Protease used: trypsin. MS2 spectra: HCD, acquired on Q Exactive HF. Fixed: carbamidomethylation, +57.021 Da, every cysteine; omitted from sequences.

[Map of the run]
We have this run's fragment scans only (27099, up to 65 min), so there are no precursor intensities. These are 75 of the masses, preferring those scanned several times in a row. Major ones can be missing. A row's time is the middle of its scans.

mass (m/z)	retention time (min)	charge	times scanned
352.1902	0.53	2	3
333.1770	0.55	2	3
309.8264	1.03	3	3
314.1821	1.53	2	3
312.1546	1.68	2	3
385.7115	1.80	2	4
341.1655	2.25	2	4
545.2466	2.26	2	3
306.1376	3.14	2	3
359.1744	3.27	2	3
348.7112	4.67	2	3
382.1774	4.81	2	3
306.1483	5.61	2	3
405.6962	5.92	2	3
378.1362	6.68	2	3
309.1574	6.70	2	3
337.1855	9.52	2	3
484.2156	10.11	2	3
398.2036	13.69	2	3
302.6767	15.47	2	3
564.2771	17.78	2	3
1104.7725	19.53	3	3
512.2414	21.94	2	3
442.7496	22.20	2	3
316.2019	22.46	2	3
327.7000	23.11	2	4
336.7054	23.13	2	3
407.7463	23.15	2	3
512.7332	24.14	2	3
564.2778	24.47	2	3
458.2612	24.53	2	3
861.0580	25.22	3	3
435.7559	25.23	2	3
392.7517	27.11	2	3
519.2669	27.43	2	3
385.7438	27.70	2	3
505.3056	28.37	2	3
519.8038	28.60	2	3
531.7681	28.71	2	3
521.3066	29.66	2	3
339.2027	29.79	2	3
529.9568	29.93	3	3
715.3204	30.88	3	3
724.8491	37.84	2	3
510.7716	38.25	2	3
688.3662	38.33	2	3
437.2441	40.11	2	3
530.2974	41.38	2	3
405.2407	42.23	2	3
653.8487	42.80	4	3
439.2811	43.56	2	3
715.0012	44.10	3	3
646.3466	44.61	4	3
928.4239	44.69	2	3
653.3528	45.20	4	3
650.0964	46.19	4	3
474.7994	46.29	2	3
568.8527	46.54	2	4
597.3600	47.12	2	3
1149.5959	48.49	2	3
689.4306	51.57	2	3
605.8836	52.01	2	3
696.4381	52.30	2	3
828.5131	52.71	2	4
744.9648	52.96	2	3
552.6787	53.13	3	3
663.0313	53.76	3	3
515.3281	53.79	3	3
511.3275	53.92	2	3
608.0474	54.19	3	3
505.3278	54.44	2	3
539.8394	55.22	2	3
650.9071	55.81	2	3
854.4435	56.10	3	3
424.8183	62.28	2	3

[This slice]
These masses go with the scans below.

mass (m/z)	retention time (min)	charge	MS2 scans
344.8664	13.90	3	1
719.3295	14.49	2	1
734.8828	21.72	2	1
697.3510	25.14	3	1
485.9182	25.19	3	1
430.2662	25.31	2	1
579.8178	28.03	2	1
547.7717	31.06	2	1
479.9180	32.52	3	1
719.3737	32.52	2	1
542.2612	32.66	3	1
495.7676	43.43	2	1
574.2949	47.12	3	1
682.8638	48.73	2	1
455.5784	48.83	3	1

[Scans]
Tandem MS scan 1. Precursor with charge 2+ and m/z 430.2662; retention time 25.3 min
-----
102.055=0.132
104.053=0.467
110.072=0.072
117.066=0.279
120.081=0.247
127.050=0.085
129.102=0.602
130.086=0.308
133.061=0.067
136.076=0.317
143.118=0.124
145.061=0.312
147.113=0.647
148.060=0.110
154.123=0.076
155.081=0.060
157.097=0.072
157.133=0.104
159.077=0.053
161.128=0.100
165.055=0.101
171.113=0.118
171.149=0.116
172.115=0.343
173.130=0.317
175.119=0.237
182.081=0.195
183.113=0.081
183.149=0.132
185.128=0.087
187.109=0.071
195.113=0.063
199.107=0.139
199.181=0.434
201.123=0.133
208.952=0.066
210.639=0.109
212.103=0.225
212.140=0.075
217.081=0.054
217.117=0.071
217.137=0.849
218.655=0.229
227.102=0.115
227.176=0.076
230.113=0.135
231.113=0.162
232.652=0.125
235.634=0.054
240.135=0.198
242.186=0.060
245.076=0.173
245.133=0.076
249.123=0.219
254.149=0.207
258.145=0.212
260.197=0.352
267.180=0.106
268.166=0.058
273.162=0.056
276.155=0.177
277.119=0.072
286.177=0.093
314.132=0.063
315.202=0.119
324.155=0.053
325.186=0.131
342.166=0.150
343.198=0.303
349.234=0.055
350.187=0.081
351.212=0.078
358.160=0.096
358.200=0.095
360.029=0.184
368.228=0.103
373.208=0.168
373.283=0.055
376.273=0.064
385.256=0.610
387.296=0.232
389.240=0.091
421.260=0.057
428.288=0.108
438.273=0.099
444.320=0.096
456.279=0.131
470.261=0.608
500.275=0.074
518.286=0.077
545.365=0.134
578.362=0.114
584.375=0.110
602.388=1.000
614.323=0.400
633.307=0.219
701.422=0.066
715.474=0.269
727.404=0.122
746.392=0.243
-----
ID: GSLGTAIIK (0.98)
Peaks accounted for: 117.066 [a2], 127.050 [b2-H2O], 129.102 [y1-H2O], 130.086 [y1-NH3], 145.061 [b2], 147.113 [y1], 212.103 [internal GTA-H2O], 230.113 [internal GTA], 240.135 [b3-H2O], 242.186 [y2-H2O], 258.145 [b3], 260.197 [y2], 268.166 [internal TAI-H2O], 286.177 [internal TAI], 343.198 [internal LGTA], 349.234 [y7-H2O(2+)], 373.283 [y3], 421.260 [precursor-H2O(2+)], 444.320 [y4], 545.365 [y5], 584.375 [y6-H2O], 602.388 [y6], 715.474 [y7]

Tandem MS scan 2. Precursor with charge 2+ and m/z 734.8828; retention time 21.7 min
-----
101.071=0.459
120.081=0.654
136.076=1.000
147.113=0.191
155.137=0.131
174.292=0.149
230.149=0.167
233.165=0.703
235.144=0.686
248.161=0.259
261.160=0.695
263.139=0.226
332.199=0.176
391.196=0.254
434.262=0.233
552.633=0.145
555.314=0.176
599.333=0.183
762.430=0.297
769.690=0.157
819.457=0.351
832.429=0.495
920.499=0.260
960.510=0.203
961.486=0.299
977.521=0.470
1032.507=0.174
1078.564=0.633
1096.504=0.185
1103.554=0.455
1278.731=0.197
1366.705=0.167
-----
ID: VYQTGTGGASLSVTK (0.99)
Peaks accounted for: 101.071 [Imm-Q], 136.076 [Imm-Y], 147.113 [y1], 230.149 [y2-H2O], 235.144 [a2], 248.161 [y2], 263.139 [b2], 391.196 [b3], 434.262 [y4], 762.430 [y8], 819.457 [y9], 920.499 [y10], 960.510 [y11-NH3], 977.521 [y11], 1078.564 [y12]

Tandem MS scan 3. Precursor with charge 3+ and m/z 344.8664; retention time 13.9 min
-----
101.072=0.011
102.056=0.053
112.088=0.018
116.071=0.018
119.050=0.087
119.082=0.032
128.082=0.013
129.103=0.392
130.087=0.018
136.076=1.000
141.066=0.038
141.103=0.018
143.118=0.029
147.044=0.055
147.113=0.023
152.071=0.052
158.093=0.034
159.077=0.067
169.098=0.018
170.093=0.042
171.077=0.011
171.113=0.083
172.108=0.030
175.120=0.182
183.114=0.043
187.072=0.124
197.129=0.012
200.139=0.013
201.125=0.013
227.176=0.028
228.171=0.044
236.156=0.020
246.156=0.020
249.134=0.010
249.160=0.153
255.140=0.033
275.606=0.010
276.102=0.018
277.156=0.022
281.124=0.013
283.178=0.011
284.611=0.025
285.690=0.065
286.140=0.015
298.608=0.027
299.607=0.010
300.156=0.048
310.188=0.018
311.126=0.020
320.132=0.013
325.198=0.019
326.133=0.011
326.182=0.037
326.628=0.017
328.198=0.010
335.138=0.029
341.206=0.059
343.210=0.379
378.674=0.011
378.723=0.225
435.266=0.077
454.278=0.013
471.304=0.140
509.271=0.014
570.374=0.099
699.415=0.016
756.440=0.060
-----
ID: YLGEVKPAR (0.99)
Peaks accounted for: 102.056 [Imm-E], 112.088 [Imm-R-NH3], 136.076 [Imm-Y], 141.103 [internal PA-CO], 143.118 [internal LG-CO], 158.093 [y1-NH3], 159.077 [internal GE-CO], 169.098 [internal PA], 171.113 [internal LG], 172.108 [y3(2+)], 175.120 [y1], 187.072 [internal GE], 228.171 [internal VK], 236.156 [y4(2+)], 246.156 [y2], 249.160 [a2], 277.156 [b2], 285.690 [y5(2+)], 286.140 [internal GEV], 300.156 [internal LGE], 325.198 [y3-H2O], 326.182 [y3-NH3], 341.206 [y6-H2O(2+)], 343.210 [y3], 378.723 [y7(2+)], 435.266 [y8(2+)], 454.278 [y4-NH3], 471.304 [y4], 570.374 [y5], 699.415 [y6], 756.440 [y7]

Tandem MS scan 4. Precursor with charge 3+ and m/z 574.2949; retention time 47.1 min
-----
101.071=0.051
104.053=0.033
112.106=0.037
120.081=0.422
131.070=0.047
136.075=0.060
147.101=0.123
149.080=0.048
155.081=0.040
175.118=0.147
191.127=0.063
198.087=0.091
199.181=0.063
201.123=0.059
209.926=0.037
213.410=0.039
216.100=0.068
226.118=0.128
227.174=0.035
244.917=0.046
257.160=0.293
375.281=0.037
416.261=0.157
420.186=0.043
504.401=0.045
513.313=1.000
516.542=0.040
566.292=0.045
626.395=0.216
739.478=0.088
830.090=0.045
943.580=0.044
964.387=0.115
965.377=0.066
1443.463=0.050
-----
ID: GGTESMSGAGFILPGAIR (0.90)
Peaks accounted for: 104.053 [Imm-M], 120.081 [Imm-F], 155.081 [internal PG], 175.118 [y1], 198.087 [b3-H2O], 199.181 [internal IL-CO], 216.100 [b3], 226.118 [internal PGA], 227.174 [internal IL], 257.160 [y5(2+)], 416.261 [y4], 513.313 [y5], 626.395 [y6], 739.478 [y7], 943.580 [y9], 964.387 [b11-H2O]

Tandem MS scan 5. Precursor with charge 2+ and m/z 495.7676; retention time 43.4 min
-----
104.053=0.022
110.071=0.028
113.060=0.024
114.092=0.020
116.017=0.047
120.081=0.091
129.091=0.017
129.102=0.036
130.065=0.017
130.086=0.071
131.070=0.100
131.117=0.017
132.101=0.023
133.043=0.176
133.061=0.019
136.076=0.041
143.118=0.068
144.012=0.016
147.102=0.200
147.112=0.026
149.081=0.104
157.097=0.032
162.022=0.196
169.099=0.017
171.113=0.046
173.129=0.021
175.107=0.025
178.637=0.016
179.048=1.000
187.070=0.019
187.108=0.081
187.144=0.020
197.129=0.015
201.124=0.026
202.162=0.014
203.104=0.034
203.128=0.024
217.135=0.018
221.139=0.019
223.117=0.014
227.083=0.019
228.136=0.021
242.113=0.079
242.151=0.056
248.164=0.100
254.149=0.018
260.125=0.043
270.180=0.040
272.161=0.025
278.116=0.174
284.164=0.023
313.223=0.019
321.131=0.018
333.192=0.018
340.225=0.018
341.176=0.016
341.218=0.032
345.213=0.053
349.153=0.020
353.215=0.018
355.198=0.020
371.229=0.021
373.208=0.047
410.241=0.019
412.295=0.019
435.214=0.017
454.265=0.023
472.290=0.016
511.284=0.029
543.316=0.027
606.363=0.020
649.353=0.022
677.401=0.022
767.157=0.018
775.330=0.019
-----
ID: no confident match

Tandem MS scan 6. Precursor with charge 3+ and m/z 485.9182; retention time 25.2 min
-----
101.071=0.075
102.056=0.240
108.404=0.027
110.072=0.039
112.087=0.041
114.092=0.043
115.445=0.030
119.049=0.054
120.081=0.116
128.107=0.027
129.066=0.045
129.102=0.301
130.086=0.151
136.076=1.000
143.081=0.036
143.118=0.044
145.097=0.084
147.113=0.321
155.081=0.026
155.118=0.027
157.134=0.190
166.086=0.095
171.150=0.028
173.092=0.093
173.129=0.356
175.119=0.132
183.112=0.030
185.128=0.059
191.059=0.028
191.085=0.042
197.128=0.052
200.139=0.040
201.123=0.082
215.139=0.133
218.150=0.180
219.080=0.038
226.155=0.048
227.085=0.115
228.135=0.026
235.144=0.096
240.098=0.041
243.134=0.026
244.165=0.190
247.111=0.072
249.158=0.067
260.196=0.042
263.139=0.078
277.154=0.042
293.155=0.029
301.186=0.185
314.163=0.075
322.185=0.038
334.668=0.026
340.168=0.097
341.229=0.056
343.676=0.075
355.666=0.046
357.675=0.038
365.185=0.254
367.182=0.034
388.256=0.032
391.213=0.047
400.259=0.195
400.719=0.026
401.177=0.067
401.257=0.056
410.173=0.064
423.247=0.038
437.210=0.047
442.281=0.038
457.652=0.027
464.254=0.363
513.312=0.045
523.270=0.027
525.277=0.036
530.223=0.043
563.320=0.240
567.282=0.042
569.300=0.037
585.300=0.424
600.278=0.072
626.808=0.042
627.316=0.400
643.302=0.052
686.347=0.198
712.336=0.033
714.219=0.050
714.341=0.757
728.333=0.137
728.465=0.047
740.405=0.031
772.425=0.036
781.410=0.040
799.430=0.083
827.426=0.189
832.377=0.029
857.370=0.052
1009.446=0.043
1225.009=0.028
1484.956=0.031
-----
ID: ALREDELYVM(+15.99)AK as its M+2 isotope (0.99)
Peaks accounted for: 102.056 [Imm-E], 112.087 [Imm-R-NH3], 129.102 [y1-H2O], 130.086 [y1-NH3], 136.076 [Imm-Y], 147.113 [y1], 157.134 [a2], 185.128 [b2], 191.085 [internal M(+15.99)A-CO], 200.139 [y2-H2O], 201.123 [y2-NH3], 215.139 [internal EL-CO], 218.150 [y2], 219.080 [internal M(+15.99)A], 235.144 [internal YV-CO], 243.134 [internal EL], 247.111 [internal VM(+15.99)], 249.158 [internal LY-CO], 263.139 [internal YV], 277.154 [internal LY], 293.155 [b5(2+)], 301.186 [y3-CH4SO], 314.163 [y5(2+)], 341.229 [b3], 357.675 [b6(2+)], 365.185 [y3], 400.259 [y4-CH4SO], 401.177 [internal RED], 410.173 [internal YVM(+15.99)], 464.254 [y4], 530.223 [internal REDE], 563.320 [y5-CH4SO], 585.300 [b5], 627.316 [y5], 686.347 [a6], 714.341 [b6], 740.405 [y6], 799.430 [a7], 827.426 [b7]

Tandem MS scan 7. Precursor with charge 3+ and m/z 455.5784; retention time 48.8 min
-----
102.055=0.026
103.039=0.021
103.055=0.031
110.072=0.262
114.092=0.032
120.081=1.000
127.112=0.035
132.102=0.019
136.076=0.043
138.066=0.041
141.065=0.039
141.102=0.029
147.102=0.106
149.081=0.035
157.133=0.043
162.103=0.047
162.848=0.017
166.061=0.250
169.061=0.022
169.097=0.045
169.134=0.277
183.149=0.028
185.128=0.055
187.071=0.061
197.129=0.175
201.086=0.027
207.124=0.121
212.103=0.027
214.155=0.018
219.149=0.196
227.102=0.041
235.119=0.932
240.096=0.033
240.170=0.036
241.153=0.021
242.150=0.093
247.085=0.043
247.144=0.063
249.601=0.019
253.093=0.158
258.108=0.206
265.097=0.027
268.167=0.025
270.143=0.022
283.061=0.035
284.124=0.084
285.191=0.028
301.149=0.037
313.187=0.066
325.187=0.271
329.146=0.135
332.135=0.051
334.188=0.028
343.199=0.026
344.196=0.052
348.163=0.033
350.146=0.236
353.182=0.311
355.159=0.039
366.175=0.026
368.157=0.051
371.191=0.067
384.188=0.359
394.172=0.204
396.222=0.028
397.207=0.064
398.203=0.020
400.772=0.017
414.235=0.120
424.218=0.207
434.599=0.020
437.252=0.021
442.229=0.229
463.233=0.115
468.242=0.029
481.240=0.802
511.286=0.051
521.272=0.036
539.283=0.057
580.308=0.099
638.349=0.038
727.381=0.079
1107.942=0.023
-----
ID: EGALAPVFVPHDL (0.99)
Peaks accounted for: 102.055 [a1], 110.072 [Imm-H], 114.092 [y1-H2O], 120.081 [Imm-F], 132.102 [y1], 141.102 [internal AP-CO], 157.133 [internal AL-CO], 169.061 [b2-H2O], 169.097 [internal AP], 169.134 [internal PV-CO], 185.128 [internal AL], 187.071 [b2], 197.129 [internal PV], 207.124 [internal PH-CO], 219.149 [internal VF-CO], 235.119 [internal PH], 240.096 [b3-H2O], 242.150 [internal GAL], 247.144 [internal VF], 253.093 [internal HD], 258.108 [b3], 268.167 [internal APV], 313.187 [internal GALA], 334.188 [internal VPH], 343.199 [a4], 344.196 [internal PVF], 350.146 [internal PHD], 353.182 [b4-H2O], 366.175 [y3-H2O], 371.191 [b4], 384.188 [y3], 414.235 [a5], 424.218 [b5-H2O], 442.229 [b5], 463.233 [y4-H2O], 481.240 [y4], 511.286 [a6], 521.272 [b6-H2O], 539.283 [b6], 580.308 [y5], 638.349 [b7], 727.381 [y6]

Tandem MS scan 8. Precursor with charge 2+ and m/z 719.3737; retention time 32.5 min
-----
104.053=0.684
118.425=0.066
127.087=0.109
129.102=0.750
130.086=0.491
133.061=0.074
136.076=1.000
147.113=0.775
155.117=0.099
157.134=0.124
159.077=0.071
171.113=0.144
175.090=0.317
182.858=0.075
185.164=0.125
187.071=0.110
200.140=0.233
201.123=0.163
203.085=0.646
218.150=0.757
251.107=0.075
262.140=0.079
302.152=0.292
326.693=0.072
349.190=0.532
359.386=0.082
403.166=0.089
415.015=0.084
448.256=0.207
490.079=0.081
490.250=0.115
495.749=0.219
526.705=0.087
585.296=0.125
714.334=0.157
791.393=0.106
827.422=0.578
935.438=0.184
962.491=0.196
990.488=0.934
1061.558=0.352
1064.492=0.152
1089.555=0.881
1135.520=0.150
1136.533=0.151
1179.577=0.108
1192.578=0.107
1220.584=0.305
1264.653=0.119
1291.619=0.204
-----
ID: ALREDELYVMAK (0.99)
Peaks accounted for: 104.053 [Imm-M], 129.102 [y1-H2O], 130.086 [y1-NH3], 136.076 [Imm-Y], 147.113 [y1], 157.134 [a2], 175.090 [internal MA-CO], 200.140 [y2-H2O], 201.123 [y2-NH3], 203.085 [internal MA], 218.150 [y2], 302.152 [internal VMA], 349.190 [y3], 448.256 [y4], 495.749 [b8(2+)], 585.296 [b5], 714.334 [b6], 827.422 [b7], 962.491 [a8], 990.488 [b8], 1061.558 [a9], 1089.555 [b9], 1220.584 [b10], 1291.619 [b11]

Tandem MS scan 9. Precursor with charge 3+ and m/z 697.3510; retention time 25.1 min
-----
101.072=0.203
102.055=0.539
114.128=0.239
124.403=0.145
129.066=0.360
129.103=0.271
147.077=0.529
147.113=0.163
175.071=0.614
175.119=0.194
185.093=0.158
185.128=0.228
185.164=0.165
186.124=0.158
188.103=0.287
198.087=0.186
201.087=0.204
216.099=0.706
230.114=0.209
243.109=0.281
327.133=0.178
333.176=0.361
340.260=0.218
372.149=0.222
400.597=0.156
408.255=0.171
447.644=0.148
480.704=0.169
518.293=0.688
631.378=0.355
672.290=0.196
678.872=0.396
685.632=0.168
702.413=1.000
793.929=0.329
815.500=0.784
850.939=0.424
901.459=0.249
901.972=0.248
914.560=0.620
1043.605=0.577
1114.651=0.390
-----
ID: SSNTDTQNQAEVIALGKGEK (0.99)
Peaks accounted for: 101.072 [Imm-Q], 102.055 [Imm-E], 129.103 [y1-H2O], 147.077 [a2], 147.113 [y1], 175.071 [b2], 185.128 [internal IA], 186.124 [internal GK], 188.103 [internal NT-CO], 198.087 [internal NT-H2O], 201.087 [internal AE], 216.099 [internal NT], 230.114 [internal TQ], 243.109 [internal QN], 333.176 [y3], 372.149 [b4-H2O], 408.255 [y8(2+)], 518.293 [y5], 631.378 [y6], 678.872 [y13(2+)], 702.413 [y7], 815.500 [y8], 850.939 [y16(2+)], 901.459 [y17(2+)], 914.560 [y9], 1043.605 [y10], 1114.651 [y11]

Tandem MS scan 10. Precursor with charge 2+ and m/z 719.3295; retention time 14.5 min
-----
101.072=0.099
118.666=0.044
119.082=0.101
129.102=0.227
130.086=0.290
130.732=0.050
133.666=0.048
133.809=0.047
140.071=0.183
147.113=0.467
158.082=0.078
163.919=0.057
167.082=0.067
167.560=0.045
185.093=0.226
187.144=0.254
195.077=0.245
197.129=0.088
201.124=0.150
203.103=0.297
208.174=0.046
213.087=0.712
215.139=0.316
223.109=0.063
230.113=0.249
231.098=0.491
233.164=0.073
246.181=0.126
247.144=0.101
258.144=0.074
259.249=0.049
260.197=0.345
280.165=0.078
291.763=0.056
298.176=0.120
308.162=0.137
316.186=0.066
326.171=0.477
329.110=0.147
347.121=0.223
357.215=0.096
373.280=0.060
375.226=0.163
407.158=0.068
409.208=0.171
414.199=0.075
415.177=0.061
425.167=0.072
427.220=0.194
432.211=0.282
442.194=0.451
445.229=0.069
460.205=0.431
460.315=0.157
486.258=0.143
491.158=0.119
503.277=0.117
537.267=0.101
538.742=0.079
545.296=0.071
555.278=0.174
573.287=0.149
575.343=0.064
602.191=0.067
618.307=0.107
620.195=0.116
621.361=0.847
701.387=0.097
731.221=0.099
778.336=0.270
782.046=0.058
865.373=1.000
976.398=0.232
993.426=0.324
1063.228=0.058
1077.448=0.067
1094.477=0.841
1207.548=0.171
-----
ID: ETITQSCDQEVK (0.99)
Peaks accounted for: 101.072 [Imm-Q], 129.102 [y1-H2O], 130.086 [y1-NH3], 147.113 [y1], 187.144 [internal TI-CO], 197.129 [internal TI-H2O], 203.103 [a2], 213.087 [b2-H2O], 215.139 [internal TI], 230.113 [internal TQ], 231.098 [b2], 246.181 [y2], 316.186 [a3], 326.171 [b3-H2O], 357.215 [y3-H2O], 375.226 [y3], 427.220 [b4-H2O], 445.229 [b4], 486.258 [y4-NH3], 491.158 [internal QSCD], 503.277 [y4], 538.742 [y9-H2O(2+)], 545.296 [a5], 555.278 [b5-H2O], 573.287 [b5], 618.307 [y5], 778.336 [y6], 865.373 [y7], 976.398 [y8-NH3], 993.426 [y8], 1077.448 [y9-NH3], 1094.477 [y9], 1207.548 [y10]

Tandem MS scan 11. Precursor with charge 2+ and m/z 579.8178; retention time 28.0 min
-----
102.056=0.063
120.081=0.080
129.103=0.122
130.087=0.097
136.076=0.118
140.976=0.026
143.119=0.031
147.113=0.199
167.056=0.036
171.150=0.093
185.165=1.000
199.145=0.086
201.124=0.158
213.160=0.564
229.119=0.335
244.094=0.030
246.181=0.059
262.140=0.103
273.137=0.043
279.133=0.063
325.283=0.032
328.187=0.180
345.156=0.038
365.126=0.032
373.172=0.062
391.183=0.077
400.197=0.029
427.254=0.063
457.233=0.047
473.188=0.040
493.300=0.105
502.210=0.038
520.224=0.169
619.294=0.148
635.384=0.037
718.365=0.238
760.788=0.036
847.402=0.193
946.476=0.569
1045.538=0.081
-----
ID: IVVEVVEEDK (0.99)
Peaks accounted for: 102.056 [Imm-E], 129.103 [y1-H2O], 130.087 [y1-NH3], 147.113 [y1], 171.150 [internal VV-CO], 185.165 [a2], 199.145 [internal VV], 201.124 [internal VE-CO], 213.160 [b2], 229.119 [internal VE], 262.140 [y2], 328.187 [internal VVE], 373.172 [y3-H2O], 391.183 [y3], 427.254 [internal VVEV], 457.233 [internal EVVE], 473.188 [internal VEED], 502.210 [y4-H2O], 520.224 [y4], 619.294 [y5], 718.365 [y6], 847.402 [y7], 946.476 [y8], 1045.538 [y9]

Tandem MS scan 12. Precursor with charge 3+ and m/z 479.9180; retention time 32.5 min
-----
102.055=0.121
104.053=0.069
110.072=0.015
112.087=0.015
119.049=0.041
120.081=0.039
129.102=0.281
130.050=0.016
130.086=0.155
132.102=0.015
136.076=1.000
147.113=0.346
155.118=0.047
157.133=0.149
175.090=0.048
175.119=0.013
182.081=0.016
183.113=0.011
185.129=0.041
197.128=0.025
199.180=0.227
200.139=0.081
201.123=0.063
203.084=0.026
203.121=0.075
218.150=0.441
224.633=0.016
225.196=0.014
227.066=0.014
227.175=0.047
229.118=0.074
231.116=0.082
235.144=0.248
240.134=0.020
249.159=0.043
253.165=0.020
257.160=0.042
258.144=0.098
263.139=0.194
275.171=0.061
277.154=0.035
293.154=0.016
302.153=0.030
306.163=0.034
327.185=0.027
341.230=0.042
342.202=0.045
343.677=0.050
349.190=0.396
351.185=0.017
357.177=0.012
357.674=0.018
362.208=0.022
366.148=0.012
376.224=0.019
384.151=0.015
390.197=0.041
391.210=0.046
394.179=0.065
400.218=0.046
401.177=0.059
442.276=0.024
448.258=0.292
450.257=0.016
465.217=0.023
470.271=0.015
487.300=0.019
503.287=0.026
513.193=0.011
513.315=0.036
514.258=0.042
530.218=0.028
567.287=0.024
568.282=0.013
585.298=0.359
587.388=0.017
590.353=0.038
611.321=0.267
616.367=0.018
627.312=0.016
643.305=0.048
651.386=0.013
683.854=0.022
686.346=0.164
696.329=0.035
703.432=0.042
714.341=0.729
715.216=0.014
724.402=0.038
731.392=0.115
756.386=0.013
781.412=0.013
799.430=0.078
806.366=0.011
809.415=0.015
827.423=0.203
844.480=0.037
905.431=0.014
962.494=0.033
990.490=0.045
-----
Same neutral mass as scan 8, in a different charge state and at about the same time. The peaks in common include that scan's b5, b6, b7, b8, y1, y2, y3 and y4.
ID: ALREDELYVMAK (0.99)
Peaks accounted for: 102.055 [Imm-E], 104.053 [Imm-M], 112.087 [Imm-R-NH3], 129.102 [y1-H2O], 130.086 [y1-NH3], 136.076 [Imm-Y], 147.113 [y1], 157.133 [a2], 175.090 [internal MA-CO], 185.129 [b2], 200.139 [y2-H2O], 201.123 [y2-NH3], 203.084 [internal MA], 203.121 [internal VM-CO], 218.150 [y2], 224.633 [y4(2+)], 231.116 [internal VM], 235.144 [internal YV-CO], 249.159 [internal LY-CO], 263.139 [internal YV], 277.154 [internal LY], 293.154 [b5(2+)], 302.153 [internal VMA], 306.163 [y5(2+)], 341.230 [b3], 349.190 [y3], 357.674 [b6(2+)], 376.224 [internal LYV], 394.179 [internal YVM], 401.177 [internal RED], 442.276 [a4], 448.258 [y4], 465.217 [internal YVMA], 470.271 [b4], 514.258 [internal LRED], 530.218 [internal REDE], 567.287 [b5-H2O], 585.298 [b5], 611.321 [y5], 627.312 [y10(2+)], 683.854 [y11(2+)], 686.346 [a6], 696.329 [b6-H2O], 714.341 [b6], 724.402 [y6], 799.430 [a7], 809.415 [b7-H2O], 827.423 [b7], 962.494 [a8], 990.490 [b8]
Apparently also in the isolation window: IIDIIDQK, charge 2, m/z 479.28; its peaks: 227.175 [b2], 275.171 [y2], 342.202 [b3], 390.197 [y3], 616.367 [y5], 731.392 [y6], 844.480 [y7]

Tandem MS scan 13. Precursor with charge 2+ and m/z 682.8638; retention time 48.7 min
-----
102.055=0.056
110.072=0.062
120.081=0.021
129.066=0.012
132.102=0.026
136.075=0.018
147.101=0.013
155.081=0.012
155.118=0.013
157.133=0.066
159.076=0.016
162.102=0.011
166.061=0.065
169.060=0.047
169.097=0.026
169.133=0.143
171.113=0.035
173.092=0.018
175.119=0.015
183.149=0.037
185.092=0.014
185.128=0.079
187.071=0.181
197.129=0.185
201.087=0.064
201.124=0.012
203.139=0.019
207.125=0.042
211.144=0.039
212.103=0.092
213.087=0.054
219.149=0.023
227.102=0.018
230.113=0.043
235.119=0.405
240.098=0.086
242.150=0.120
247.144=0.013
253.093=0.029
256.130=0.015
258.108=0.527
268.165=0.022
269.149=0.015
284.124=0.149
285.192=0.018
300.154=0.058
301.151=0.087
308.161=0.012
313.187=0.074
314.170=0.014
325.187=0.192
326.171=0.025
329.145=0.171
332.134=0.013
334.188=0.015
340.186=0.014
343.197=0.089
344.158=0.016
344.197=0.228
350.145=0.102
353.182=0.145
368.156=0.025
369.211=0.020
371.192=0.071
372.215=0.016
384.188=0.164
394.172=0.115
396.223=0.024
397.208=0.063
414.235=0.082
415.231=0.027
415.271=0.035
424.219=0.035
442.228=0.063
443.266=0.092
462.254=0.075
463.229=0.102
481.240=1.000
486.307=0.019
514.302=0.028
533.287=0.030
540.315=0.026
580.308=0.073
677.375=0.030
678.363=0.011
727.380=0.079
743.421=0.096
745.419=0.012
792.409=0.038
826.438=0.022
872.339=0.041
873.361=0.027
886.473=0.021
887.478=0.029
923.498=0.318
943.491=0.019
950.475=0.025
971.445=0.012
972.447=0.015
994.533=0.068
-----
The same neutral mass as scan 7, at another charge and at about the same time. Shared peaks include that scan's b3, b4, b5, y1, y3, y4, y5 and y6.
ID: EGALAPVFVPHDL (0.99)
Peaks accounted for: 102.055 [a1], 110.072 [Imm-H], 120.081 [Imm-F], 129.066 [internal GA], 132.102 [y1], 157.133 [internal AL-CO], 159.076 [a2], 169.060 [b2-H2O], 169.097 [internal AP], 169.133 [internal PV-CO], 185.128 [internal AL], 187.071 [b2], 197.129 [internal PV], 207.125 [internal PH-CO], 219.149 [internal VF-CO], 230.113 [a3], 235.119 [internal PH], 240.098 [b3-H2O], 242.150 [internal GAL], 247.144 [internal VF], 253.093 [internal HD], 258.108 [b3], 268.165 [internal APV], 313.187 [internal GALA], 334.188 [internal VPH], 343.197 [a4], 344.197 [internal PVF], 350.145 [internal PHD], 353.182 [b4-H2O], 371.192 [b4], 384.188 [y3], 414.235 [a5], 415.231 [internal APVF], 424.219 [b5-H2O], 442.228 [b5], 443.266 [internal PVFV], 462.254 [y8(2+)], 463.229 [y4-H2O], 481.240 [y4], 540.315 [internal PVFVP], 580.308 [y5], 677.375 [internal PVFVPH], 727.380 [y6], 826.438 [y7], 923.498 [y8], 994.533 [y9]

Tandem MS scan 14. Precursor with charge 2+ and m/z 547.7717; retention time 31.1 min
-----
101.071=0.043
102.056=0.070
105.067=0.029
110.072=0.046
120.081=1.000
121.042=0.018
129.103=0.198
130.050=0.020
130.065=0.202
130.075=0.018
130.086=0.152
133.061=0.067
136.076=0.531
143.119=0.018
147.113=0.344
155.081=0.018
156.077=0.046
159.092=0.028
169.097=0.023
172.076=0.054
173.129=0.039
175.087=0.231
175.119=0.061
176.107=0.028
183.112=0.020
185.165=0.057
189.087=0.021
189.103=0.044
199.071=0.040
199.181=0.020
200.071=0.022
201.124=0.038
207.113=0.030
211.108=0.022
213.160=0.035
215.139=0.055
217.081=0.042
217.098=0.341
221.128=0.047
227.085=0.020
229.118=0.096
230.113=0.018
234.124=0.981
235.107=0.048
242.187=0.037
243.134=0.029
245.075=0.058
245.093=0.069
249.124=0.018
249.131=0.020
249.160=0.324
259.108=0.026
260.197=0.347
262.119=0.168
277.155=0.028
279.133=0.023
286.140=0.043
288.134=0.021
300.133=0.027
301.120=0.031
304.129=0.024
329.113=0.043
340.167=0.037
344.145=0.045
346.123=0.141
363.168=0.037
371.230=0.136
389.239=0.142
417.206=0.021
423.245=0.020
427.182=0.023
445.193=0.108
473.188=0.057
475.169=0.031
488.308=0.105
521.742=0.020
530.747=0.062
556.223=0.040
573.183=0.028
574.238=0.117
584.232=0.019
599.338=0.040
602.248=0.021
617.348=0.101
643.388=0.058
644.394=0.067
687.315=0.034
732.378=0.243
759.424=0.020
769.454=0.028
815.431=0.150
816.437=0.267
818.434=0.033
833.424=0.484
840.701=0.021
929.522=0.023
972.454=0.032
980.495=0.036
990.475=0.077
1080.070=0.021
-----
ID: NFTDEVEIK (0.99)
Peaks accounted for: 102.056 [Imm-E], 120.081 [Imm-F], 129.103 [y1-H2O], 130.086 [y1-NH3], 147.113 [y1], 189.087 [internal TD-CO], 199.071 [internal TD-H2O], 201.124 [internal EV-CO], 211.108 [internal EV-H2O], 215.139 [internal EI-CO], 217.081 [internal TD], 221.128 [internal FT-CO], 229.118 [internal EV], 234.124 [a2], 242.187 [y2-H2O], 243.134 [internal EI], 245.075 [internal DE], 245.093 [b2-NH3], 249.124 [internal FT], 260.197 [y2], 262.119 [b2], 344.145 [internal DEV], 346.123 [internal TDE], 363.168 [b3], 371.230 [y3-H2O], 389.239 [y3], 445.193 [internal TDEV], 473.188 [internal DEVE], 488.308 [y4], 599.338 [y5-H2O], 617.348 [y5], 732.378 [y6], 833.424 [y7], 980.495 [y8]

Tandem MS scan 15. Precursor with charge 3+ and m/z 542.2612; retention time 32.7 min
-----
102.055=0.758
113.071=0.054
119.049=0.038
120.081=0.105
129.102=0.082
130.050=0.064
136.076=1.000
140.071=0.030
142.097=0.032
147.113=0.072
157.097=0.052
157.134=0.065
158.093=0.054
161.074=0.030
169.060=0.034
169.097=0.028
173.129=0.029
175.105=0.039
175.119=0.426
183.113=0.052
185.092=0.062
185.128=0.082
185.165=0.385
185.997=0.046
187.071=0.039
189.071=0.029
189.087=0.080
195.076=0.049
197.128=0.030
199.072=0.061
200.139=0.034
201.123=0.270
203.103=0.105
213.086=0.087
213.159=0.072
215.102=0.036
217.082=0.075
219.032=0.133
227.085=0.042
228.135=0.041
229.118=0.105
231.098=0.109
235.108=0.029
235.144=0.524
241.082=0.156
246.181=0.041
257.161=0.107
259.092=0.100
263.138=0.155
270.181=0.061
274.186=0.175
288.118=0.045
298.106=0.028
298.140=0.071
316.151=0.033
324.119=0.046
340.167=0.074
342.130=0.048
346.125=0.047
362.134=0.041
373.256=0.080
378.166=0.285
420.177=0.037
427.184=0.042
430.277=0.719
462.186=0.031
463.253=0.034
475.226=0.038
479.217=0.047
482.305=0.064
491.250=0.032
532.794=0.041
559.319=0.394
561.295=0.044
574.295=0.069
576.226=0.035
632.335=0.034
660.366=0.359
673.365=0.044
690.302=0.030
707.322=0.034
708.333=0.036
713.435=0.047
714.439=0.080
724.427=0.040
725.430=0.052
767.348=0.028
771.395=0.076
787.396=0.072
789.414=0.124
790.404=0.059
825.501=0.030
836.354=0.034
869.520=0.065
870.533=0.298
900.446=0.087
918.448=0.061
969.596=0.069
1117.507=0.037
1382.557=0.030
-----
ID: YVDLSEEETEGVVR (0.99)
Peaks accounted for: 102.055 [Imm-E], 129.102 [internal GV-CO], 136.076 [Imm-Y], 157.097 [internal GV], 158.093 [y1-NH3], 169.060 [internal EG-H2O], 173.129 [internal LS-CO], 175.119 [y1], 183.113 [internal LS-H2O], 187.071 [internal EG], 189.087 [internal SE-CO], 199.072 [internal SE-H2O], 201.123 [internal LS], 203.103 [internal ET-CO], 213.086 [internal ET-H2O], 215.102 [internal VD], 217.082 [internal SE], 229.118 [internal DL], 231.098 [internal ET], 235.144 [a2], 241.082 [internal EE-H2O], 257.161 [y2-NH3], 259.092 [internal EE], 263.138 [b2], 274.186 [y2], 288.118 [internal TEG], 298.140 [internal DLS-H2O], 316.151 [internal DLS], 346.125 [internal SEE], 373.256 [y3], 378.166 [b3], 430.277 [y4], 463.253 [a4], 491.250 [b4], 559.319 [y5], 660.366 [y6], 707.322 [b6], 771.395 [y7-H2O], 789.414 [y7], 900.446 [y8-H2O], 918.448 [y8], 1117.507 [y10-NH3]

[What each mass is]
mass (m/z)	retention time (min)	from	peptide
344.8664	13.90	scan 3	YLGEVKPAR
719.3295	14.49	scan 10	ETITQSCDQEVK
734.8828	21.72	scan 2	VYQTGTGGASLSVTK
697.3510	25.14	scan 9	SSNTDTQNQAEVIALGKGEK
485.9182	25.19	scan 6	ALREDELYVM(+15.99)AK as its M+2 isotope
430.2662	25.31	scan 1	GSLGTAIIK
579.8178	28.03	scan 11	IVVEVVEEDK
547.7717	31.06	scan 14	NFTDEVEIK
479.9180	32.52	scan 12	ALREDELYVMAK
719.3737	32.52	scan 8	ALREDELYVMAK
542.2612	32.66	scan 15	YVDLSEEETEGVVR
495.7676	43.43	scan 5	not assigned
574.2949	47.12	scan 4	GGTESMSGAGFILPGAIR
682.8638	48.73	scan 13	EGALAPVFVPHDL
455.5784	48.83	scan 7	EGALAPVFVPHDL